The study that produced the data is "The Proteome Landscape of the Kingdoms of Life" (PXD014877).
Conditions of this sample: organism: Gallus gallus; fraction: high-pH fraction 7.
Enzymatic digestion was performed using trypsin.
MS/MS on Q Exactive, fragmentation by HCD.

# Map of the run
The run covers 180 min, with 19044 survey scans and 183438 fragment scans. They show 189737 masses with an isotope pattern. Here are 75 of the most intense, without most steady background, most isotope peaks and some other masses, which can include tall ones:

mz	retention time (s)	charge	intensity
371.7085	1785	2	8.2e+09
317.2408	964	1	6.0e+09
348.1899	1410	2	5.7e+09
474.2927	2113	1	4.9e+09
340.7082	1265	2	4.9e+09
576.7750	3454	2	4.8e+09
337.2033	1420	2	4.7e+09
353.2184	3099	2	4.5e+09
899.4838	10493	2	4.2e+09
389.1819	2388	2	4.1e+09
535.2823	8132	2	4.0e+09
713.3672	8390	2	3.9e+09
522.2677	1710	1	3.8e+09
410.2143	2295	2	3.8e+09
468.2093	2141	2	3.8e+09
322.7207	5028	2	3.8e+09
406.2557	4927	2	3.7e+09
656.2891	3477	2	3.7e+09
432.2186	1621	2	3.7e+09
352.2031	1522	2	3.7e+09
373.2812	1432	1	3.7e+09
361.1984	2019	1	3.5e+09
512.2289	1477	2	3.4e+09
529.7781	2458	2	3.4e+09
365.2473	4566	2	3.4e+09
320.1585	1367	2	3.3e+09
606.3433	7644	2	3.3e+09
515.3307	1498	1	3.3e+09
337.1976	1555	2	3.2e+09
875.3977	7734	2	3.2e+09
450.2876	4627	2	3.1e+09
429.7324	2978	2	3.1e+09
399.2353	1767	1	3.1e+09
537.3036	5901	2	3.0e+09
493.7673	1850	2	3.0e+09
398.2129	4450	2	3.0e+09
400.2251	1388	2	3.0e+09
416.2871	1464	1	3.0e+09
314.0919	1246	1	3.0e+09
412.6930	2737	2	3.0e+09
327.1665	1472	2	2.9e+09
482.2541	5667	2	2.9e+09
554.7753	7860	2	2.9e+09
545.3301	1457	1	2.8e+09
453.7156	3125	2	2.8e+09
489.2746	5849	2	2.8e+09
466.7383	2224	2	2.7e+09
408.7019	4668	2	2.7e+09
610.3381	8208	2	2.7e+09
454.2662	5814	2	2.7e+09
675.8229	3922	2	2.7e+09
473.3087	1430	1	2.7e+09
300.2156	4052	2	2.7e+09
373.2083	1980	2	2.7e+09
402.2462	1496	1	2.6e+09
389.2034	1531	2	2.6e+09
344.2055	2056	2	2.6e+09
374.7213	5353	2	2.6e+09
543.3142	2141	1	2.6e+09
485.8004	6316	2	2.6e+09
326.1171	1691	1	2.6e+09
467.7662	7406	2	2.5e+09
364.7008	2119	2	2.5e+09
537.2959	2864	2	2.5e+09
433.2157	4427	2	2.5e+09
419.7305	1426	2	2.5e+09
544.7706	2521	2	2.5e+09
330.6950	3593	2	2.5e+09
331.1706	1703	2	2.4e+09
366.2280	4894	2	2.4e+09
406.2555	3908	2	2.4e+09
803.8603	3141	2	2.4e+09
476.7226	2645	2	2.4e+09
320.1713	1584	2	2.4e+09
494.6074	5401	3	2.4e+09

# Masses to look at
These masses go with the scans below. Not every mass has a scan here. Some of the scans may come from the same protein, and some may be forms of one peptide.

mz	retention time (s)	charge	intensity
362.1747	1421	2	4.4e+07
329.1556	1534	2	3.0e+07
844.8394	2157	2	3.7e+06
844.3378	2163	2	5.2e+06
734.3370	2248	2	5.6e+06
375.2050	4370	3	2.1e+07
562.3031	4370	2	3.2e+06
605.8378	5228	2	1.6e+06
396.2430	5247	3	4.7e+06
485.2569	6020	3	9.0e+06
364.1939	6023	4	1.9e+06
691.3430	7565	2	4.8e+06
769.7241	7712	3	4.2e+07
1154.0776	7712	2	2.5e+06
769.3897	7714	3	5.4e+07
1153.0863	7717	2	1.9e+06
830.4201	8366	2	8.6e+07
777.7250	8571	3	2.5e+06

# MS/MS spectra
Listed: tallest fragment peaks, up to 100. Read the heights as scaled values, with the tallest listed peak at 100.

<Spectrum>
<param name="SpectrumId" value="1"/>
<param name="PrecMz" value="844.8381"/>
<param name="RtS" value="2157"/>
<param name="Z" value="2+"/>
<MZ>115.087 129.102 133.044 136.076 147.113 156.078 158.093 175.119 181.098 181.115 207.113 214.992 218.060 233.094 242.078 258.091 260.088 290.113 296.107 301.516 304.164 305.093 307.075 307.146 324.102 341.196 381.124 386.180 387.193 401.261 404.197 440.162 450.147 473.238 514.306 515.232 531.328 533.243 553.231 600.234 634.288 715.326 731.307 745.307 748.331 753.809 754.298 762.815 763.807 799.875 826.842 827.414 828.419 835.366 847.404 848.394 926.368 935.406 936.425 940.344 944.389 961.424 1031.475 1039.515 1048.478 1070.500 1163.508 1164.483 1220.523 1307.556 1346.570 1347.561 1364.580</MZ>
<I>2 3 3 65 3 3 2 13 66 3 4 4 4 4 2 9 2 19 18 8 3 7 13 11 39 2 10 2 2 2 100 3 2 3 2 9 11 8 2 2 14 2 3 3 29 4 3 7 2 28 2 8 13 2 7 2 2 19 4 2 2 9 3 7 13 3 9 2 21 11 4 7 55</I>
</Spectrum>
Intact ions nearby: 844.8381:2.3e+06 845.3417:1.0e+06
Proposed sequence: YC(cam)GSGDSNVNTEPC(cam)K via the M+1 peak [confident]
Peaks accounted for:
* 147.113 = y(1)
* 307.146 = y(2)
* 404.197 = y(3)
* 533.243 = y(4)
* 634.288 = y(5)
* 748.331 = y(6)
* 847.404 = y(7)
* 1048.478 = y(9)
* 1163.508 = y(10)
* 1220.523 = y(11)
* 1307.556 = y(12)
* 1364.580 = y(13)
* 762.815 = y(14)++
* 324.102 = b(2)
* 381.124 = b(3)
* 940.344 = b(9)
* 129.102 = y(1)-H2O
* 290.113 = y(2)-NH3
* 515.232 = y(4)-H2O
* 731.307 = y(6)-NH3
* 1346.570 = y(13)-H2O
* 1347.561 = y(13)-NH3
* 753.809 = y(14)-H2O++
* 754.298 = y(14)-NH3++
* 450.147 = b(4)-H2O
* 296.107 = a(2)
* 218.060 = int C(cam)G
* 242.078 = int SGD-H2O
* 258.091 = int PC(cam)
* 260.088 = int SGD
* 305.093 = int C(cam)GS
* 133.044 = immonium C(cam)
* 136.076 = immonium Y

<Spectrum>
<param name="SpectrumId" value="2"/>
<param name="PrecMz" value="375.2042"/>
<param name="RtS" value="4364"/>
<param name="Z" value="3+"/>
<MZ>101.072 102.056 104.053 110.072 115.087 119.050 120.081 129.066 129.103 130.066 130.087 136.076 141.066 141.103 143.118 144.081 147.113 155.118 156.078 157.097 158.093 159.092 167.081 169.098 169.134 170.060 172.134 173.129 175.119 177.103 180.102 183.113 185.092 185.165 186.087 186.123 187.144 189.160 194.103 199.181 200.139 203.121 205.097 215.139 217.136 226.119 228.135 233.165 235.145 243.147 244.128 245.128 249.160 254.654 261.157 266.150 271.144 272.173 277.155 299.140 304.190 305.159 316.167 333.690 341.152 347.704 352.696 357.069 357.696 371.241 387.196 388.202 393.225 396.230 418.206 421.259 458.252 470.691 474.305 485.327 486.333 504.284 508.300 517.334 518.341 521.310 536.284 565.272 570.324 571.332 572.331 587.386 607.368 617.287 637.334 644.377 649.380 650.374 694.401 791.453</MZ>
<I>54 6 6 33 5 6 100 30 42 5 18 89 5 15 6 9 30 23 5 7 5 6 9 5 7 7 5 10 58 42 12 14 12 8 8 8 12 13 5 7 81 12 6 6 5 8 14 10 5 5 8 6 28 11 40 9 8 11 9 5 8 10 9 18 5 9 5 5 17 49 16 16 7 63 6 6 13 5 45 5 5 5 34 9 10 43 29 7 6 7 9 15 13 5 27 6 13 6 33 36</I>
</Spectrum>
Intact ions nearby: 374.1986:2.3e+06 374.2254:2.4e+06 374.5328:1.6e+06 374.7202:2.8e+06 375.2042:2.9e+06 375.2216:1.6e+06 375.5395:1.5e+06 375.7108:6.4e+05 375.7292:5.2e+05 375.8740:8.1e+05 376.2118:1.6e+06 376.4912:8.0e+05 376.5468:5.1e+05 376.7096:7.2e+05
Proposed sequence: GAGFPSVHPVR [confident]
Peaks accounted for:
* 175.119 = y(1)
* 371.241 = y(3)
* 186.123 = y(3)++
* 508.300 = y(4)
* 254.654 = y(4)++
* 607.368 = y(5)
* 304.190 = y(5)++
* 694.401 = y(6)
* 347.704 = y(6)++
* 791.453 = y(7)
* 396.230 = y(7)++
* 129.066 = b(2)
* 186.087 = b(3)
* 101.072 = a(2)
* 158.093 = a(3)
* 110.072 = immonium H
* 120.081 = immonium F

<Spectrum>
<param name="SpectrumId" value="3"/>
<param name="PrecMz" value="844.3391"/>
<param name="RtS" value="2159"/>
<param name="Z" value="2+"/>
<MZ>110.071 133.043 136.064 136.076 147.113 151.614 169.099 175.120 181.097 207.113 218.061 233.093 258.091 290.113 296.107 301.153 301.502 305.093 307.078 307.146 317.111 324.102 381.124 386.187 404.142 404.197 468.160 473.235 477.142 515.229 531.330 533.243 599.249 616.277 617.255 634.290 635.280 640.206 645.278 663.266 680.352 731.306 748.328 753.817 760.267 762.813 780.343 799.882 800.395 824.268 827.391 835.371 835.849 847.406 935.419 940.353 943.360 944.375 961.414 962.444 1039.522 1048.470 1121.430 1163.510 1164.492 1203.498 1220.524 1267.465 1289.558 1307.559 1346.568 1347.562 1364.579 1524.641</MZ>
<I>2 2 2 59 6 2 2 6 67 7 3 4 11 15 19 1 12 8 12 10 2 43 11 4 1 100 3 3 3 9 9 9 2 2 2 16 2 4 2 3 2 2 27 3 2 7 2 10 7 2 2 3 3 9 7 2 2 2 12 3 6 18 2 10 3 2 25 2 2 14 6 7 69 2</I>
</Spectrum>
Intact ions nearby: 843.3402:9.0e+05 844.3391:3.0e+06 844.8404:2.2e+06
Proposed sequence: YC(cam)GSGDSNVNTEPC(cam)K [confident]
Peaks accounted for:
* 147.113 = y(1)
* 307.146 = y(2)
* 404.197 = y(3)
* 533.243 = y(4)
* 634.290 = y(5)
* 748.328 = y(6)
* 847.406 = y(7)
* 1048.470 = y(9)
* 1163.510 = y(10)
* 1220.524 = y(11)
* 1307.559 = y(12)
* 1364.579 = y(13)
* 762.813 = y(14)++
* 324.102 = b(2)
* 381.124 = b(3)
* 468.160 = b(4)
* 640.206 = b(6)
* 940.353 = b(9)
* 290.113 = y(2)-NH3
* 386.187 = y(3)-H2O
* 515.229 = y(4)-H2O
* 616.277 = y(5)-H2O
* 617.255 = y(5)-NH3
* 731.306 = y(6)-NH3
* 1203.498 = y(11)-NH3
* 1289.558 = y(12)-H2O
* 645.278 = y(12)-H2O++
* 1346.568 = y(13)-H2O
* 1347.562 = y(13)-NH3
* 1267.465 = b(12)-NH3
* 296.107 = a(2)
* 218.061 = int C(cam)G
* 258.091 = int PC(cam)
* 301.153 = int SNV
* 305.093 = int C(cam)GS
* 317.111 = int DSN
* 133.043 = immonium C(cam)
* 136.076 = immonium Y

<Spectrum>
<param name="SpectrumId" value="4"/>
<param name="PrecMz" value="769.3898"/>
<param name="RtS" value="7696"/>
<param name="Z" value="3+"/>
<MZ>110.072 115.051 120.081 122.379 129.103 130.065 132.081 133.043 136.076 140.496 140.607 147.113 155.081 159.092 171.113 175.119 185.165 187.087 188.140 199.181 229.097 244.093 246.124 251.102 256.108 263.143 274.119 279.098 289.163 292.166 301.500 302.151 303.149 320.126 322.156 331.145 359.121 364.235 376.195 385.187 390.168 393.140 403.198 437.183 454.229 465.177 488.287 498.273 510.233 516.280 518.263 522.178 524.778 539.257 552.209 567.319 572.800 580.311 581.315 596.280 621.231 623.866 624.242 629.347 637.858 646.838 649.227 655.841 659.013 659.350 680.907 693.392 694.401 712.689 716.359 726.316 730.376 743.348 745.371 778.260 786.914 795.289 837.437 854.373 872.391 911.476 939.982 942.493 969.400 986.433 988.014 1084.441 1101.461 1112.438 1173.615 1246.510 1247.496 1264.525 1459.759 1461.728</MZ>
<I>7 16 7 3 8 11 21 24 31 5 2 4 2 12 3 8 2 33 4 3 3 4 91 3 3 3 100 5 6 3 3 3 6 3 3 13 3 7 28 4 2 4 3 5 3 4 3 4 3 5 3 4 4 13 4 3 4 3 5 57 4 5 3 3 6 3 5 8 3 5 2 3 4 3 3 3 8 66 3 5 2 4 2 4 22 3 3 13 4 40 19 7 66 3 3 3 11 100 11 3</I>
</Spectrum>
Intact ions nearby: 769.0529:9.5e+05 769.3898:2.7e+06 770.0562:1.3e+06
Proposed sequence: LGC(cam)PGFTLPEYKPTPVEGGASK via the M+1 peak [possible]
Peaks accounted for:
* 147.113 = y(1)
* 942.493 = y(10)
* 1459.759 = y(14)
* 730.376 = y(14)++
* 786.914 = y(15)++
* 837.437 = y(16)++
* 988.014 = y(19)++
* 659.013 = y(19)+++
* 171.113 = b(2)
* 331.145 = b(3)
* 129.103 = y(1)-H2O
* 303.149 = a(3)
* 120.081 = immonium F
* 133.043 = immonium C(cam)
* 136.076 = immonium Y
* 659.350 = y(19)+++ iso1

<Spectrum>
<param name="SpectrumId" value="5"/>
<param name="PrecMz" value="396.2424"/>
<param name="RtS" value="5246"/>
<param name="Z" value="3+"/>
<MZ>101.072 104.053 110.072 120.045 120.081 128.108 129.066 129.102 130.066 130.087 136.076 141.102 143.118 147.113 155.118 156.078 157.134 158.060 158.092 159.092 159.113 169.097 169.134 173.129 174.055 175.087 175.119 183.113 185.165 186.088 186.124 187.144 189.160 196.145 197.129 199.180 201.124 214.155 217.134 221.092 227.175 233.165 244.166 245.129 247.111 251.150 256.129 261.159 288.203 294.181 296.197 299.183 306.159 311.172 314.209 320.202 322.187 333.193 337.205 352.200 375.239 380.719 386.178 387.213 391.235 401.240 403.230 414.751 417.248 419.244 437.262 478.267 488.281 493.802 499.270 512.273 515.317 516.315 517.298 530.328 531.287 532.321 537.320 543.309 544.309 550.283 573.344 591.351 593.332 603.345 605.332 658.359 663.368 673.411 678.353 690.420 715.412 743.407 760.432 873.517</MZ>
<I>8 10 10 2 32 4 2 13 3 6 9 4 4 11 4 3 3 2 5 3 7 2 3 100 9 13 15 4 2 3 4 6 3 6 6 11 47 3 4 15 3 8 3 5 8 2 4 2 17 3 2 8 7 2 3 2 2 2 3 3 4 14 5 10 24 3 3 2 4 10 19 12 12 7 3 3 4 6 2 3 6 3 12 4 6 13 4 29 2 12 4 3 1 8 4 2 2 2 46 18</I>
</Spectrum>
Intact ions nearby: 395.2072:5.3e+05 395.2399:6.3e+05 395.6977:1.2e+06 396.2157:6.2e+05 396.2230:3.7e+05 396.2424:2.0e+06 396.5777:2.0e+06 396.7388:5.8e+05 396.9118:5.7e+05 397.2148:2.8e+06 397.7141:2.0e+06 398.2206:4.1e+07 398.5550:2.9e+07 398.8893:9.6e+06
Proposed sequence: ISLISK(cm)AQIR [likely]
Peaks accounted for:
* 175.119 = y(1)
* 288.203 = y(2)
* 337.205 = y(5)++
* 760.432 = y(6)
* 380.719 = y(6)++
* 873.517 = y(7)
* 437.262 = y(7)++
* 493.802 = y(8)++
* 537.320 = y(9)++
* 201.124 = b(2)
* 314.209 = b(3)
* 158.092 = y(1)-NH3
* 743.407 = y(6)-NH3
* 183.113 = b(2)-H2O
* 296.197 = b(3)-H2O
* 173.129 = a(2)
* 401.240 = int SLIS
* 101.072 = immonium Q

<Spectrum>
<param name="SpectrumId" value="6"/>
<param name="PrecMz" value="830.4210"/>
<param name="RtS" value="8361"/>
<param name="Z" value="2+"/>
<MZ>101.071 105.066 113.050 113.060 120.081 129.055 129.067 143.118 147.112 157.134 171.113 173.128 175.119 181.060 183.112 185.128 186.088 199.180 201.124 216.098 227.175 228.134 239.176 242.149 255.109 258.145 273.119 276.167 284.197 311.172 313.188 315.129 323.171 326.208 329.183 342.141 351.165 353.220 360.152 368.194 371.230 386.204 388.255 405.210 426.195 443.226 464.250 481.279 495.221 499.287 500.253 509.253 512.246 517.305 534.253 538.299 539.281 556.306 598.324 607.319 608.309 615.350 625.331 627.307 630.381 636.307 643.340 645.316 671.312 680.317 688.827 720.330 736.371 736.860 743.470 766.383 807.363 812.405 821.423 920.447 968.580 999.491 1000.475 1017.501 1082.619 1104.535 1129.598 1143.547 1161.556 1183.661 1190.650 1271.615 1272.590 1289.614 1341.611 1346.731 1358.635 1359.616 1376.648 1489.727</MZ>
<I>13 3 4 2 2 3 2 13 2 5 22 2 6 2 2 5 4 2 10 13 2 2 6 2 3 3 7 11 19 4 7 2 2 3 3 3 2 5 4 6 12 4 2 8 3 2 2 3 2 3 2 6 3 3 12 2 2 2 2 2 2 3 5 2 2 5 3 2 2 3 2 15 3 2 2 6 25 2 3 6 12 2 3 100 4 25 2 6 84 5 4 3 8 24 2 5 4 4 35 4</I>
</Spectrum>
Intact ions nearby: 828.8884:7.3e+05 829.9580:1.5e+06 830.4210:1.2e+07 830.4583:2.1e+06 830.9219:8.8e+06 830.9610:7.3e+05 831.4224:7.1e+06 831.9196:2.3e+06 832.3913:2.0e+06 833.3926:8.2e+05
Proposed sequence: GLLSQGSPLSWEETR [confident]
Peaks accounted for:
* 175.119 = y(1)
* 276.167 = y(2)
* 405.210 = y(3)
* 534.253 = y(4)
* 720.330 = y(5)
* 807.363 = y(6)
* 920.447 = y(7)
* 1017.501 = y(8)
* 509.253 = y(8)++
* 1104.535 = y(9)
* 1161.556 = y(10)
* 1289.614 = y(11)
* 645.316 = y(11)++
* 1376.648 = y(12)
* 688.827 = y(12)++
* 1489.727 = y(13)
* 171.113 = b(2)
* 284.197 = b(3)
* 371.230 = b(4)
* 499.287 = b(5)
* 556.306 = b(6)
* 643.340 = b(7)
* 999.491 = y(8)-H2O
* 1000.475 = y(8)-NH3
* 500.253 = y(8)-H2O++
* 1143.547 = y(10)-H2O
* 1272.590 = y(11)-NH3
* 636.307 = y(11)-H2O++
* 1358.635 = y(12)-H2O
* 1359.616 = y(12)-NH3
* 680.317 = y(12)-NH3++
* 736.860 = y(13)-NH3++
* 353.220 = b(4)-H2O
* 481.279 = b(5)-H2O
* 538.299 = b(6)-H2O
* 539.281 = b(6)-NH3
* 625.331 = b(7)-H2O
* 143.118 = a(2)
* 615.350 = a(7)
* 821.423 = prec-H2O++
* 173.128 = int LS-CO
* 183.112 = int LS-H2O
* 186.088 = int QG
* 199.180 = int LL-CO
* 201.124 = int LS
* 216.098 = int SQ
* 227.175 = int LL
* 255.109 = int SQG-H2O
* 273.119 = int SQG
* 311.172 = int LSQ-H2O
* 329.183 = int LSQ
* 360.152 = int SQGS
* 386.204 = int LSQG
* 101.071 = immonium Q

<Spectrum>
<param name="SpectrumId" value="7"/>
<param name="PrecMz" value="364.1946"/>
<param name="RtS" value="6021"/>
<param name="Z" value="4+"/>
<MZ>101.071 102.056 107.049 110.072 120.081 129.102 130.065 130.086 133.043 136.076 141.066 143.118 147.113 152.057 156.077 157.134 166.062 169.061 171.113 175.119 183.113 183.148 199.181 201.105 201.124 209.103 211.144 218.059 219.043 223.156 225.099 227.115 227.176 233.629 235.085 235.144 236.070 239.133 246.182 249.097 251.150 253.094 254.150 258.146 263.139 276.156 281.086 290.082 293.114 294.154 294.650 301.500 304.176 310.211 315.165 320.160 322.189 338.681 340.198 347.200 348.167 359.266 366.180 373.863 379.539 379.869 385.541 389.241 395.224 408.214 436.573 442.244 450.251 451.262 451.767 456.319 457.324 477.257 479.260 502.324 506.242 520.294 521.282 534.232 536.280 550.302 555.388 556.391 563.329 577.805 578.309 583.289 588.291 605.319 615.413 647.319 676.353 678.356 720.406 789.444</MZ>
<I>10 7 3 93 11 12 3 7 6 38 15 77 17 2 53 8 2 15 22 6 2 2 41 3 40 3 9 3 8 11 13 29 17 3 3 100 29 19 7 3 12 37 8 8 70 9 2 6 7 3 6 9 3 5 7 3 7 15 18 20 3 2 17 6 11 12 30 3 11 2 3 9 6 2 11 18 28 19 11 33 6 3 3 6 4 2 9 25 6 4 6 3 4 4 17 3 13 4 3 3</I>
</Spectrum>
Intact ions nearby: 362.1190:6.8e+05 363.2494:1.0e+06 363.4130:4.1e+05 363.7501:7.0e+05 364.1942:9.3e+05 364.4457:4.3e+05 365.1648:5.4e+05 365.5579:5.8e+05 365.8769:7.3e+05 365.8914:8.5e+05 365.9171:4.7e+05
Proposed sequence: EGIDHLLAQHIAH [confident]
Peaks accounted for:
* 156.077 = y(1)
* 227.115 = y(2)
* 340.198 = y(3)
* 477.257 = y(4)
* 239.133 = y(4)++
* 605.319 = y(5)
* 676.353 = y(6)
* 338.681 = y(6)++
* 789.444 = y(7)
* 395.224 = y(7)++
* 451.767 = y(8)++
* 520.294 = y(9)++
* 347.200 = y(9)+++
* 577.805 = y(10)++
* 385.541 = y(10)+++
* 442.244 = y(12)+++
* 209.103 = y(2)-H2O
* 322.189 = y(3)-H2O
* 588.291 = y(5)-NH3
* 294.650 = y(5)-NH3++
* 169.061 = b(2)-H2O
* 534.232 = b(5)-H2O
* 647.319 = b(6)-H2O
* 102.056 = a(1)
* 366.180 = int IDH
* 450.251 = int LAQH
* 479.260 = int IDHL
* 101.071 = immonium Q
* 110.072 = immonium H

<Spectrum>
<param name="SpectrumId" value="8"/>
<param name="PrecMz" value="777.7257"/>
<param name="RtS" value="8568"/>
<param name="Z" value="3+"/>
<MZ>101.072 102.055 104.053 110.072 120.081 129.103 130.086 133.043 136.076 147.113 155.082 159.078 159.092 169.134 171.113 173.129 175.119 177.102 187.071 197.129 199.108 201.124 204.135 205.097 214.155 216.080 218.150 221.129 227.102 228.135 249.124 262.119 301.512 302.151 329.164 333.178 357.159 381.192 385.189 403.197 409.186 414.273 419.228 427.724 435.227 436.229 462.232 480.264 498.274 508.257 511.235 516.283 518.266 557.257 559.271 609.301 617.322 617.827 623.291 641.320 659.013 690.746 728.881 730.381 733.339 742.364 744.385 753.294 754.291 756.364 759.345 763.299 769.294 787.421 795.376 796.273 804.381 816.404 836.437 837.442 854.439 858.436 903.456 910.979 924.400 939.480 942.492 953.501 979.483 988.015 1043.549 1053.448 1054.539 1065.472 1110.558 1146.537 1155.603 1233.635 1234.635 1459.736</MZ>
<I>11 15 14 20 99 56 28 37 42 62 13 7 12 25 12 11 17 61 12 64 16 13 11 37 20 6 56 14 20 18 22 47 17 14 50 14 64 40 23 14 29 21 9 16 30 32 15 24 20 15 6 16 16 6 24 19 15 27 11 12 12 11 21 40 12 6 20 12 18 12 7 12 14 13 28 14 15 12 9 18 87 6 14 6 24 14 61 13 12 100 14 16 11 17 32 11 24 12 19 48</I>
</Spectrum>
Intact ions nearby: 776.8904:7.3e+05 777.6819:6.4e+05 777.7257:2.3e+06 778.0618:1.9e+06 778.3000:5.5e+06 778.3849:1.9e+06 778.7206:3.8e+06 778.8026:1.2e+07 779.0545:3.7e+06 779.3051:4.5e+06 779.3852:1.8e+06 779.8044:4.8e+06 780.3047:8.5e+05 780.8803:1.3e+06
Proposed sequence: (+26)-LGC(cam)PGFTLPEYKPTPVEGGASK [probable]
Peaks accounted for:
* 147.113 = y(1)
* 419.228 = y(5)
* 744.385 = y(8)
* 942.492 = y(10)
* 1233.635 = y(12)
* 617.322 = y(12)++
* 1459.736 = y(14)
* 730.381 = y(14)++
* 837.442 = y(16)++
* 910.979 = y(17)++
* 939.480 = y(18)++
* 988.015 = y(19)++
* 659.013 = y(19)+++
* 197.129 = b(2)
* 357.159 = b(3)
* 511.235 = b(5)
* 759.345 = b(7)
* 129.103 = y(1)-H2O
* 130.086 = y(1)-NH3
* 979.483 = y(19)-NH3++
* 854.439 = b(8)-H2O
* 169.134 = a(2)
* 329.164 = a(3)
* 302.151 = int PGF
* 403.197 = int PGFT
* 516.283 = int PGFTL
* 518.266 = int PEYK
* 102.055 = immonium E
* 120.081 = immonium F
* 133.043 = immonium C(cam)
* 136.076 = immonium Y

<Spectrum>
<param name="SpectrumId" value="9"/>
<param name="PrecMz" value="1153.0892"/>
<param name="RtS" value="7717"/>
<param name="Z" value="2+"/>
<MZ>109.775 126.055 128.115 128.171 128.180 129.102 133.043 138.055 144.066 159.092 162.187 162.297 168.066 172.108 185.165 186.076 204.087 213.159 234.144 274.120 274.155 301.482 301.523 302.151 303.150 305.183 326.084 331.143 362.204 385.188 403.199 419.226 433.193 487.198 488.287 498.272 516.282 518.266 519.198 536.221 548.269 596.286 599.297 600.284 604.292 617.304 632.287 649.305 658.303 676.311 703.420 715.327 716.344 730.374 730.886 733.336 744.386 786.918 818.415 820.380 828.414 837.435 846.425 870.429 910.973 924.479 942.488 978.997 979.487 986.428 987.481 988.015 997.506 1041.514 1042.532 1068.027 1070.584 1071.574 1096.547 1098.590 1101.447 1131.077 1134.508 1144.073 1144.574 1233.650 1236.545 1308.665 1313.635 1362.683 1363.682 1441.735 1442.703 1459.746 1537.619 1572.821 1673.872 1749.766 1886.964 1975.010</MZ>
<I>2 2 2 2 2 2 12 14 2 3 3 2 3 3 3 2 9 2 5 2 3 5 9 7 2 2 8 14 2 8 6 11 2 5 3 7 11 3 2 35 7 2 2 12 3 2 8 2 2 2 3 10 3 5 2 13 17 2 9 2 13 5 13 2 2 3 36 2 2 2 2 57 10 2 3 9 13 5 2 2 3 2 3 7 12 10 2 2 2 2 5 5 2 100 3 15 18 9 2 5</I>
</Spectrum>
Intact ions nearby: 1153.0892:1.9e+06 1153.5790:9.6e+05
Relative to scan 8, this peptide measures about 25.99 Da lighter. The peaks in common include that scan's y(8), y(10), y(12), y(14), y(14)++, y(16)++, y(17)++ and y(19)++. Moved by the same mass: that scan's b(7) to 733.336.
Proposed sequence: LGC(cam)PGFTLPEYKPTPVEGGASK [probable]
Peaks accounted for:
* 234.144 = y(2)
* 305.183 = y(3)
* 362.204 = y(4)
* 419.226 = y(5)
* 548.269 = y(6)
* 744.386 = y(8)
* 942.488 = y(10)
* 1070.584 = y(11)
* 1233.650 = y(12)
* 1362.683 = y(13)
* 1459.746 = y(14)
* 730.374 = y(14)++
* 1572.821 = y(15)
* 786.918 = y(15)++
* 1673.872 = y(16)
* 837.435 = y(16)++
* 910.973 = y(17)++
* 1975.010 = y(19)
* 988.015 = y(19)++
* 1068.027 = y(20)++
* 1096.547 = y(21)++
* 331.143 = b(3)
* 632.287 = b(6)
* 733.336 = b(7)
* 846.425 = b(8)
* 1363.682 = b(12)
* 1886.964 = b(17)
* 129.102 = y(1)-H2O
* 924.479 = y(10)-H2O
* 1441.735 = y(14)-H2O
* 978.997 = y(19)-H2O++
* 979.487 = y(19)-NH3++
* 715.327 = b(7)-H2O
* 828.414 = b(8)-H2O
* 1442.703 = b(13)-H2O
* 303.150 = a(3)
* 604.292 = a(6)
* 1144.073 = prec-H2O++
* 1144.574 = prec-NH3++
* 302.151 = int PGF
* 403.199 = int PGFT
* 516.282 = int PGFTL
* 518.266 = int PEYK
* 133.043 = immonium C(cam)

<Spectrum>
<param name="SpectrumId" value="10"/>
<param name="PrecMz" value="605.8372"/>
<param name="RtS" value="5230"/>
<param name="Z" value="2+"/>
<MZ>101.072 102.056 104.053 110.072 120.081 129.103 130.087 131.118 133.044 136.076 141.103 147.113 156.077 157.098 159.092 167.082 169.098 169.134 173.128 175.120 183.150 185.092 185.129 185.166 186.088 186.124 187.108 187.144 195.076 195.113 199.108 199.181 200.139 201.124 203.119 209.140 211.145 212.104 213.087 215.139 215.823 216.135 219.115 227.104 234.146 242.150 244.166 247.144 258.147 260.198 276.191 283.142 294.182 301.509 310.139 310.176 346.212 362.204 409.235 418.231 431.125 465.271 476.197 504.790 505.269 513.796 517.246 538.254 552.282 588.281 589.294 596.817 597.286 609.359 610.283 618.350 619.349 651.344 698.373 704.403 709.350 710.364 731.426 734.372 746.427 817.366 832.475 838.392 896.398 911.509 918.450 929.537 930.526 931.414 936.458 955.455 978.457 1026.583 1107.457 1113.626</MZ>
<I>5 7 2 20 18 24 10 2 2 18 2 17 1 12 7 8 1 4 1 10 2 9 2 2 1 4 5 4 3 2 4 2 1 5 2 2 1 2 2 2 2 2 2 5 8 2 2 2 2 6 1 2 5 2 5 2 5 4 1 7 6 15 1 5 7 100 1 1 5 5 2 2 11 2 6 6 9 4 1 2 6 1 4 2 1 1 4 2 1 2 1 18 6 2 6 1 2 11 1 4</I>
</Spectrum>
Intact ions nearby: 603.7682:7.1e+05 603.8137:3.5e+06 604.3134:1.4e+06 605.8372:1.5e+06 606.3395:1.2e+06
Proposed sequence: PSPPTLLSPSSK [confident]
Peaks accounted for:
* 147.113 = y(1)
* 234.146 = y(2)
* 418.231 = y(4)
* 505.269 = y(5)
* 618.350 = y(6)
* 731.426 = y(7)
* 832.475 = y(8)
* 929.537 = y(9)
* 465.271 = y(9)++
* 1026.583 = y(10)
* 513.796 = y(10)++
* 1113.626 = y(11)
* 185.092 = b(2)
* 129.103 = y(1)-H2O
* 130.087 = y(1)-NH3
* 216.135 = y(2)-H2O
* 911.509 = y(9)-H2O
* 504.790 = y(10)-H2O++
* 167.082 = b(2)-H2O
* 157.098 = a(2)
* 173.128 = int LS-CO
* 187.144 = int TL-CO
* 195.113 = int PP
* 199.108 = int PT
* 201.124 = int LS
* 215.139 = int TL
* 609.359 = int PPTLLS

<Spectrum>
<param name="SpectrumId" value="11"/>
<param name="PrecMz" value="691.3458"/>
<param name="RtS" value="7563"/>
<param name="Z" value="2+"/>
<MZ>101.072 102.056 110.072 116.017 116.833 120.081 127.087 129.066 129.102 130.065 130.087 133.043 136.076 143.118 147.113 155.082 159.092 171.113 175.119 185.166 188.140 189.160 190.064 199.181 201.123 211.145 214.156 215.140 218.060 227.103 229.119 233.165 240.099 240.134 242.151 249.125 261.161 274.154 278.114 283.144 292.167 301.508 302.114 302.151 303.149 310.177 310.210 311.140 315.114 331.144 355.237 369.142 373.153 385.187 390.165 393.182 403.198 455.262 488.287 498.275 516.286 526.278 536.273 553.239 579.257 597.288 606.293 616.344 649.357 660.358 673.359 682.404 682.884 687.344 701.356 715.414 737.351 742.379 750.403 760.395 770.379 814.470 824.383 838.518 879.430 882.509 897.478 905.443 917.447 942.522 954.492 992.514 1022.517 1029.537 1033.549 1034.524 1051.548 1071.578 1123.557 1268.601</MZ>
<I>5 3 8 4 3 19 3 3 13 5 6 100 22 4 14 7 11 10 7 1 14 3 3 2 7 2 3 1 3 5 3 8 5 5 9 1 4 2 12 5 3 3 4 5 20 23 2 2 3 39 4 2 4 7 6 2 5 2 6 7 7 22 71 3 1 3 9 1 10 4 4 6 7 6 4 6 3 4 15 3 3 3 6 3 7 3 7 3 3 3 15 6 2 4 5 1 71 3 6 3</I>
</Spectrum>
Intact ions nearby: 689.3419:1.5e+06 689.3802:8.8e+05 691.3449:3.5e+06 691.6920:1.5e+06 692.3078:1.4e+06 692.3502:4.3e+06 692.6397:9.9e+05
Relative to scan 9, this peptide measures about 923.49 Da lighter. The peaks in common include scan 9's b(3). Moved by the same mass, divided by the ion's charge: that scan's y(16) to 750.403 (y(6) here), y(19)++ to 526.278 (y(9)++ here), y(20)++ to 606.293 (y(10)++ here).
Proposed sequence: LGC(cam)PGFTLPEYK [confident]
Peaks accounted for:
* 147.113 = y(1)
* 310.177 = y(2)
* 536.273 = y(4)
* 649.357 = y(5)
* 750.403 = y(6)
* 897.478 = y(7)
* 954.492 = y(8)
* 1051.548 = y(9)
* 526.278 = y(9)++
* 606.293 = y(10)++
* 1268.601 = y(11)
* 171.113 = b(2)
* 331.144 = b(3)
* 129.102 = y(1)-H2O
* 130.087 = y(1)-NH3
* 292.167 = y(2)-H2O
* 1034.524 = y(9)-NH3
* 597.288 = y(10)-H2O++
* 143.118 = a(2)
* 303.149 = a(3)
* 127.087 = int PG-CO
* 155.082 = int PG
* 190.064 = int GC(cam)-CO
* 211.145 = int LP
* 215.140 = int TL
* 218.060 = int GC(cam)
* 227.103 = int PE
* 249.125 = int FT
* 302.151 = int PGF
* 315.114 = int GC(cam)P
* 390.165 = int PEY
* 403.198 = int PGFT
* 516.286 = int PGFTL
* 102.056 = immonium E
* 120.081 = immonium F
* 133.043 = immonium C(cam)
* 136.076 = immonium Y

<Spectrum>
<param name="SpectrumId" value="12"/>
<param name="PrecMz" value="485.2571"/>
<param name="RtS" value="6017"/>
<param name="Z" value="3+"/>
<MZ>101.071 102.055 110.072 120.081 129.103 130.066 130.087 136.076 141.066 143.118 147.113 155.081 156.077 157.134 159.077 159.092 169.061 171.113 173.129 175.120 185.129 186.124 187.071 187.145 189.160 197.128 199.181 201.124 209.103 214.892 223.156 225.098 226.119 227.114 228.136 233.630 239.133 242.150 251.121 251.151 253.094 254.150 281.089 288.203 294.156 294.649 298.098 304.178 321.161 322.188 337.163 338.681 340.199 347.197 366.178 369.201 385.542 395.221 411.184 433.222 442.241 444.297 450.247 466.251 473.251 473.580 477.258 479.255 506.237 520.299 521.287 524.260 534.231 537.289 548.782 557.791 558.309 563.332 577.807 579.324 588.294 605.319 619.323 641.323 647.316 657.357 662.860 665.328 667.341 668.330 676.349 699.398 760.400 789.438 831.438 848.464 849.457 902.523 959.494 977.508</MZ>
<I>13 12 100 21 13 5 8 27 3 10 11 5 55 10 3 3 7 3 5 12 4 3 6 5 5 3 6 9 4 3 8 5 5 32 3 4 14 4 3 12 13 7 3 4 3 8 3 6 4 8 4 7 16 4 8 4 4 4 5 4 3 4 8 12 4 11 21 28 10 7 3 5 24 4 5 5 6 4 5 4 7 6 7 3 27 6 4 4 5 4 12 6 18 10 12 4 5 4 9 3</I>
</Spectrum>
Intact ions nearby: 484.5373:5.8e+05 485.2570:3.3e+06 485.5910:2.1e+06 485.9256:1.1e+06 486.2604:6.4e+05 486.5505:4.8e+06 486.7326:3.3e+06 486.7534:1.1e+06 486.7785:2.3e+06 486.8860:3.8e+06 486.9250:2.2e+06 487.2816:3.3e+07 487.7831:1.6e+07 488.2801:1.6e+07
Same neutral mass as scan 7, at another charge and at about the same time. Recurring here: that scan's y(6), y(6)++, y(7), y(7)++, y(9)++, y(10)++, y(10)+++ and y(12)+++.
Proposed sequence: EGIDHLLAQHIAH [confident]
Peaks accounted for:
* 156.077 = y(1)
* 227.114 = y(2)
* 340.199 = y(3)
* 477.258 = y(4)
* 239.133 = y(4)++
* 605.319 = y(5)
* 676.349 = y(6)
* 338.681 = y(6)++
* 789.438 = y(7)
* 395.221 = y(7)++
* 902.523 = y(8)
* 520.299 = y(9)++
* 577.807 = y(10)++
* 385.542 = y(10)+++
* 662.860 = y(12)++
* 442.241 = y(12)+++
* 187.071 = b(2)
* 665.328 = b(6)
* 849.457 = b(8)
* 977.508 = b(9)
* 557.791 = b(10)++
* 209.103 = y(2)-H2O
* 322.188 = y(3)-H2O
* 588.294 = y(5)-NH3
* 294.649 = y(5)-NH3++
* 169.061 = b(2)-H2O
* 534.231 = b(5)-H2O
* 647.316 = b(6)-H2O
* 760.400 = b(7)-H2O
* 831.438 = b(8)-H2O
* 959.494 = b(9)-H2O
* 548.782 = b(10)-H2O++
* 102.055 = a(1)
* 159.077 = a(2)
* 479.255 = prec-H2O+++
* 143.118 = int GI-CO
* 157.134 = int LA-CO
* 171.113 = int GI
* 185.129 = int LA
* 223.156 = int HL-CO
* 225.098 = int DH-CO
* 251.151 = int HL
* 253.094 = int DH
* 337.163 = int AQH
* 366.178 = int IDH
* 450.247 = int LAQH
* 101.071 = immonium Q
* 110.072 = immonium H

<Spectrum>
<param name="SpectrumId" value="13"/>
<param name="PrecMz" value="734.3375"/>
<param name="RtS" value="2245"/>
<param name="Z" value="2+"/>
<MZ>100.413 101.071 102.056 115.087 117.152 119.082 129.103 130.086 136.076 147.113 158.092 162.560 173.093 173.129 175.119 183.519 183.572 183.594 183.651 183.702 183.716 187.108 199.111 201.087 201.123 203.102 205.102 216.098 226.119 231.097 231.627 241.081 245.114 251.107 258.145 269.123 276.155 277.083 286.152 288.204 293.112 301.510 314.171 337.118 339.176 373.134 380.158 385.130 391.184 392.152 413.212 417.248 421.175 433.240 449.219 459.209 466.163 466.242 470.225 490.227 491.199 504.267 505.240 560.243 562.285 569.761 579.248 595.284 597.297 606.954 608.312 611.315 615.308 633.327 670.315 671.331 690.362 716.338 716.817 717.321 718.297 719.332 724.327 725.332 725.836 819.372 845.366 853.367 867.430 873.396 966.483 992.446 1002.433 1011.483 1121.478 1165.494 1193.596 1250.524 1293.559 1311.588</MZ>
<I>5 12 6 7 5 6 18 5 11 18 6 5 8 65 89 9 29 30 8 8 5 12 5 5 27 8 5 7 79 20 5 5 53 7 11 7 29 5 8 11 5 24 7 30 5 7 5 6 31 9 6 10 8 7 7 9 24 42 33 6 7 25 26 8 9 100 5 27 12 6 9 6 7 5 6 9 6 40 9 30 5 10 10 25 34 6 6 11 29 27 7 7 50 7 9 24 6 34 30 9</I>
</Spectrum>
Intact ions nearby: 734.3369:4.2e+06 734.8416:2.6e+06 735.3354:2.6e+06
Proposed sequence: SIEEREEEYQR [confident]
Peaks accounted for:
* 175.119 = y(1)
* 466.242 = y(3)
* 595.284 = y(4)
* 724.327 = y(5)
* 853.367 = y(6)
* 505.240 = y(7)++
* 569.761 = y(8)++
* 201.123 = b(2)
* 459.209 = b(4)
* 615.308 = b(5)
* 873.396 = b(7)
* 1002.433 = b(8)
* 1165.494 = b(9)
* 1293.559 = b(10)
* 158.092 = y(1)-NH3
* 286.152 = y(2)-NH3
* 449.219 = y(3)-NH3
* 992.446 = y(7)-NH3
* 1121.478 = y(8)-NH3
* 1250.524 = y(9)-NH3
* 597.297 = b(5)-H2O
* 173.129 = a(2)
* 725.332 = prec-H2O++
* 725.836 = prec-NH3++
* 293.112 = int EY
* 421.175 = int EYQ
* 101.071 = immonium Q
* 102.056 = immonium E
* 136.076 = immonium Y

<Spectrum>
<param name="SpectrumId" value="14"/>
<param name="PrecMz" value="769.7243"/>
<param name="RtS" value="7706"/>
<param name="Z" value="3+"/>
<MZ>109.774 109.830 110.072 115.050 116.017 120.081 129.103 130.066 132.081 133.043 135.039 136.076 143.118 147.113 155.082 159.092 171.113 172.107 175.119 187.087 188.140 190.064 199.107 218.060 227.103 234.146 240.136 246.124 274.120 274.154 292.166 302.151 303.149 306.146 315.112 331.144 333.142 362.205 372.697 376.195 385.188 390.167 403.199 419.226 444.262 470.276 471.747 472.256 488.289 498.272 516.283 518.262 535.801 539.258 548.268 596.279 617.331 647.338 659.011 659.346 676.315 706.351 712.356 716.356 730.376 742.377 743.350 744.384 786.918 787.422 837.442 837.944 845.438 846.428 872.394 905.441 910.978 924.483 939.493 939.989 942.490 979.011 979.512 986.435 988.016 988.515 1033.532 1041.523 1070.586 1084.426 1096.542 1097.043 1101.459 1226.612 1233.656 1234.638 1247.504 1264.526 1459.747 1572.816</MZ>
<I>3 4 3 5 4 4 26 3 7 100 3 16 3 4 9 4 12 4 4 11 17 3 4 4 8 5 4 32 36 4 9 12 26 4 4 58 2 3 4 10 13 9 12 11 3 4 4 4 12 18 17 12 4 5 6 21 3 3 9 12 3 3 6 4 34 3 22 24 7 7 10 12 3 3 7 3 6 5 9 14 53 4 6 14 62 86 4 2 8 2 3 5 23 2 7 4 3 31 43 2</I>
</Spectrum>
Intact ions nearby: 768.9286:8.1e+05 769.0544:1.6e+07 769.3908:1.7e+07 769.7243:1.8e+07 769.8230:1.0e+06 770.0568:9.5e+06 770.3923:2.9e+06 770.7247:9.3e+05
Proposed sequence: LGC(cam)PGFTLPEYKPTPVEGGASK via the M+2 peak [confident]
Peaks accounted for:
* 147.113 = y(1)
* 234.146 = y(2)
* 362.205 = y(4)
* 419.226 = y(5)
* 548.268 = y(6)
* 647.338 = y(7)
* 744.384 = y(8)
* 372.697 = y(8)++
* 845.438 = y(9)
* 942.490 = y(10)
* 471.747 = y(10)++
* 1070.586 = y(11)
* 535.801 = y(11)++
* 1233.656 = y(12)
* 617.331 = y(12)++
* 1459.747 = y(14)
* 730.376 = y(14)++
* 786.918 = y(15)++
* 837.442 = y(16)++
* 910.978 = y(17)++
* 939.493 = y(18)++
* 988.016 = y(19)++
* 659.011 = y(19)+++
* 712.356 = y(20)+++
* 1096.542 = y(21)++
* 171.113 = b(2)
* 331.144 = b(3)
* 846.428 = b(8)
* 129.103 = y(1)-H2O
* 924.483 = y(10)-H2O
* 979.011 = y(19)-H2O++
* 143.118 = a(2)
* 303.149 = a(3)
* 302.151 = int PGF
* 306.146 = int GFT
* 315.112 = int GC(cam)P
* 390.167 = int PEY
* 403.199 = int PGFT
* 516.283 = int PGFTL
* 518.262 = int PEYK
* 120.081 = immonium F
* 133.043 = immonium C(cam)
* 136.076 = immonium Y
* 659.346 = y(19)+++ iso1
* 787.422 = y(15)++ iso1
* 837.944 = y(16)++ iso1
* 939.989 = y(18)++ iso1
* 979.512 = y(19)-H2O++ iso1
* 988.515 = y(19)++ iso1
* 1097.043 = y(21)++ iso1

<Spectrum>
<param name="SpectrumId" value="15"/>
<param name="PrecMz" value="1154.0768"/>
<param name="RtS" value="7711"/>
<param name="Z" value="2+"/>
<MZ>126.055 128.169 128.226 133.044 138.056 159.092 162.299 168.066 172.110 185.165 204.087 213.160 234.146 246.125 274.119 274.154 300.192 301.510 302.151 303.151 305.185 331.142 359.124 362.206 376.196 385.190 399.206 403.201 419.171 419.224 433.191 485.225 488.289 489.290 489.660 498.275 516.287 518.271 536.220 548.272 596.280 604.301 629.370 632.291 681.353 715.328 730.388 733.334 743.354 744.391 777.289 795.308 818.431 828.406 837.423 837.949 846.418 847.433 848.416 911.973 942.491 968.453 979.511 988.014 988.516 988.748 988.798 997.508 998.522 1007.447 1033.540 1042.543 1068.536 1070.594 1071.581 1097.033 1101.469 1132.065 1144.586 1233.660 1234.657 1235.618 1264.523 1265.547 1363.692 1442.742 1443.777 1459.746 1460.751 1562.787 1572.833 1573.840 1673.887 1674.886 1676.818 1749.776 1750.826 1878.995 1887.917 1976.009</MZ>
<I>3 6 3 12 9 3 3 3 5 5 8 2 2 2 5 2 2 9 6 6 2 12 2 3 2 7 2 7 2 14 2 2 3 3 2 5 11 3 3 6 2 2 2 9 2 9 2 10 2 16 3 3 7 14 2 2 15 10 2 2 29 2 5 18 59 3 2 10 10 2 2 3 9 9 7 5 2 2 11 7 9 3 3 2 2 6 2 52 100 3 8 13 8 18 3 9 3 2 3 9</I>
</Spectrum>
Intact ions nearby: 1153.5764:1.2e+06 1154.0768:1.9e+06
Proposed sequence: LGC(cam)PGFTLPEYKPTPVEGGASK via the M+2 peak [probable]
Peaks accounted for:
* 234.146 = y(2)
* 305.185 = y(3)
* 362.206 = y(4)
* 419.224 = y(5)
* 548.272 = y(6)
* 744.391 = y(8)
* 942.491 = y(10)
* 1070.594 = y(11)
* 1233.660 = y(12)
* 1459.746 = y(14)
* 730.388 = y(14)++
* 1572.833 = y(15)
* 1673.887 = y(16)
* 988.014 = y(19)++
* 331.142 = b(3)
* 485.225 = b(5)
* 632.291 = b(6)
* 733.334 = b(7)
* 846.418 = b(8)
* 1363.692 = b(12)
* 1460.751 = b(13)
* 979.511 = y(19)-NH3++
* 715.328 = b(7)-H2O
* 828.406 = b(8)-H2O
* 1442.742 = b(13)-H2O
* 303.151 = a(3)
* 818.431 = a(8)
* 1144.586 = prec-NH3++
* 302.151 = int PGF
* 403.201 = int PGFT
* 516.287 = int PGFTL
* 133.044 = immonium C(cam)
* 988.516 = y(19)++ iso1
* 1234.657 = y(12) iso1
* 1573.840 = y(15) iso1
* 1674.886 = y(16) iso1

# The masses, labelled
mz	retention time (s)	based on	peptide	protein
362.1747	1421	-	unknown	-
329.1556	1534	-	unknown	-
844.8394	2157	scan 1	YC(cam)GSGDSNVNTEPC(cam)K via the M+1 peak	R3HDM1
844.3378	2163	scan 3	YC(cam)GSGDSNVNTEPC(cam)K	R3HDM1
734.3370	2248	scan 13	SIEEREEEYQR	R3HDM1 (or a close relative)
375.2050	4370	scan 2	GAGFPSVHPVR	LSM14B
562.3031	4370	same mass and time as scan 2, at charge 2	GAGFPSVHPVR	LSM14B
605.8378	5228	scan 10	PSPPTLLSPSSK	R3HDM1
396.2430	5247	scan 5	ISLISK(cm)AQIR (uncertain)	LSM14B, if the peptide is right
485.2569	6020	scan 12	EGIDHLLAQHIAH	GCLC
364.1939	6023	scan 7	EGIDHLLAQHIAH	GCLC
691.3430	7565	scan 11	LGC(cam)PGFTLPEYK	GCLC
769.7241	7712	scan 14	LGC(cam)PGFTLPEYKPTPVEGGASK via the M+2 peak	GCLC
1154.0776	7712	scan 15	LGC(cam)PGFTLPEYKPTPVEGGASK via the M+2 peak	GCLC
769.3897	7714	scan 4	LGC(cam)PGFTLPEYKPTPVEGGASK via the M+1 peak (uncertain)	GCLC, if the peptide is right
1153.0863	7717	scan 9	LGC(cam)PGFTLPEYKPTPVEGGASK	GCLC
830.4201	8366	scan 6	GLLSQGSPLSWEETR	GCLC
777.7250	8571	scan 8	(+26)-LGC(cam)PGFTLPEYKPTPVEGGASK	GCLC

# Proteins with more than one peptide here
- Scans 1, 3, 10 and 13: 3 peptides of R3H domain containing 1 (R3HDM1, A0A8V0ZI23). These scans cover residues 282-292, 833-844 and 1094-1108 of its 1163 residues. 1 of the peptides could also come from a close relative.
- Scans 6, 7, 8, 9, 11, 12, 14 and 15: 4 peptides of Glutamate--cysteine ligase (GCLC, F1NQZ9). These scans cover residues 2-16, 150-171 and 362-374 of its 636 residues. Scan 4 may belong here too.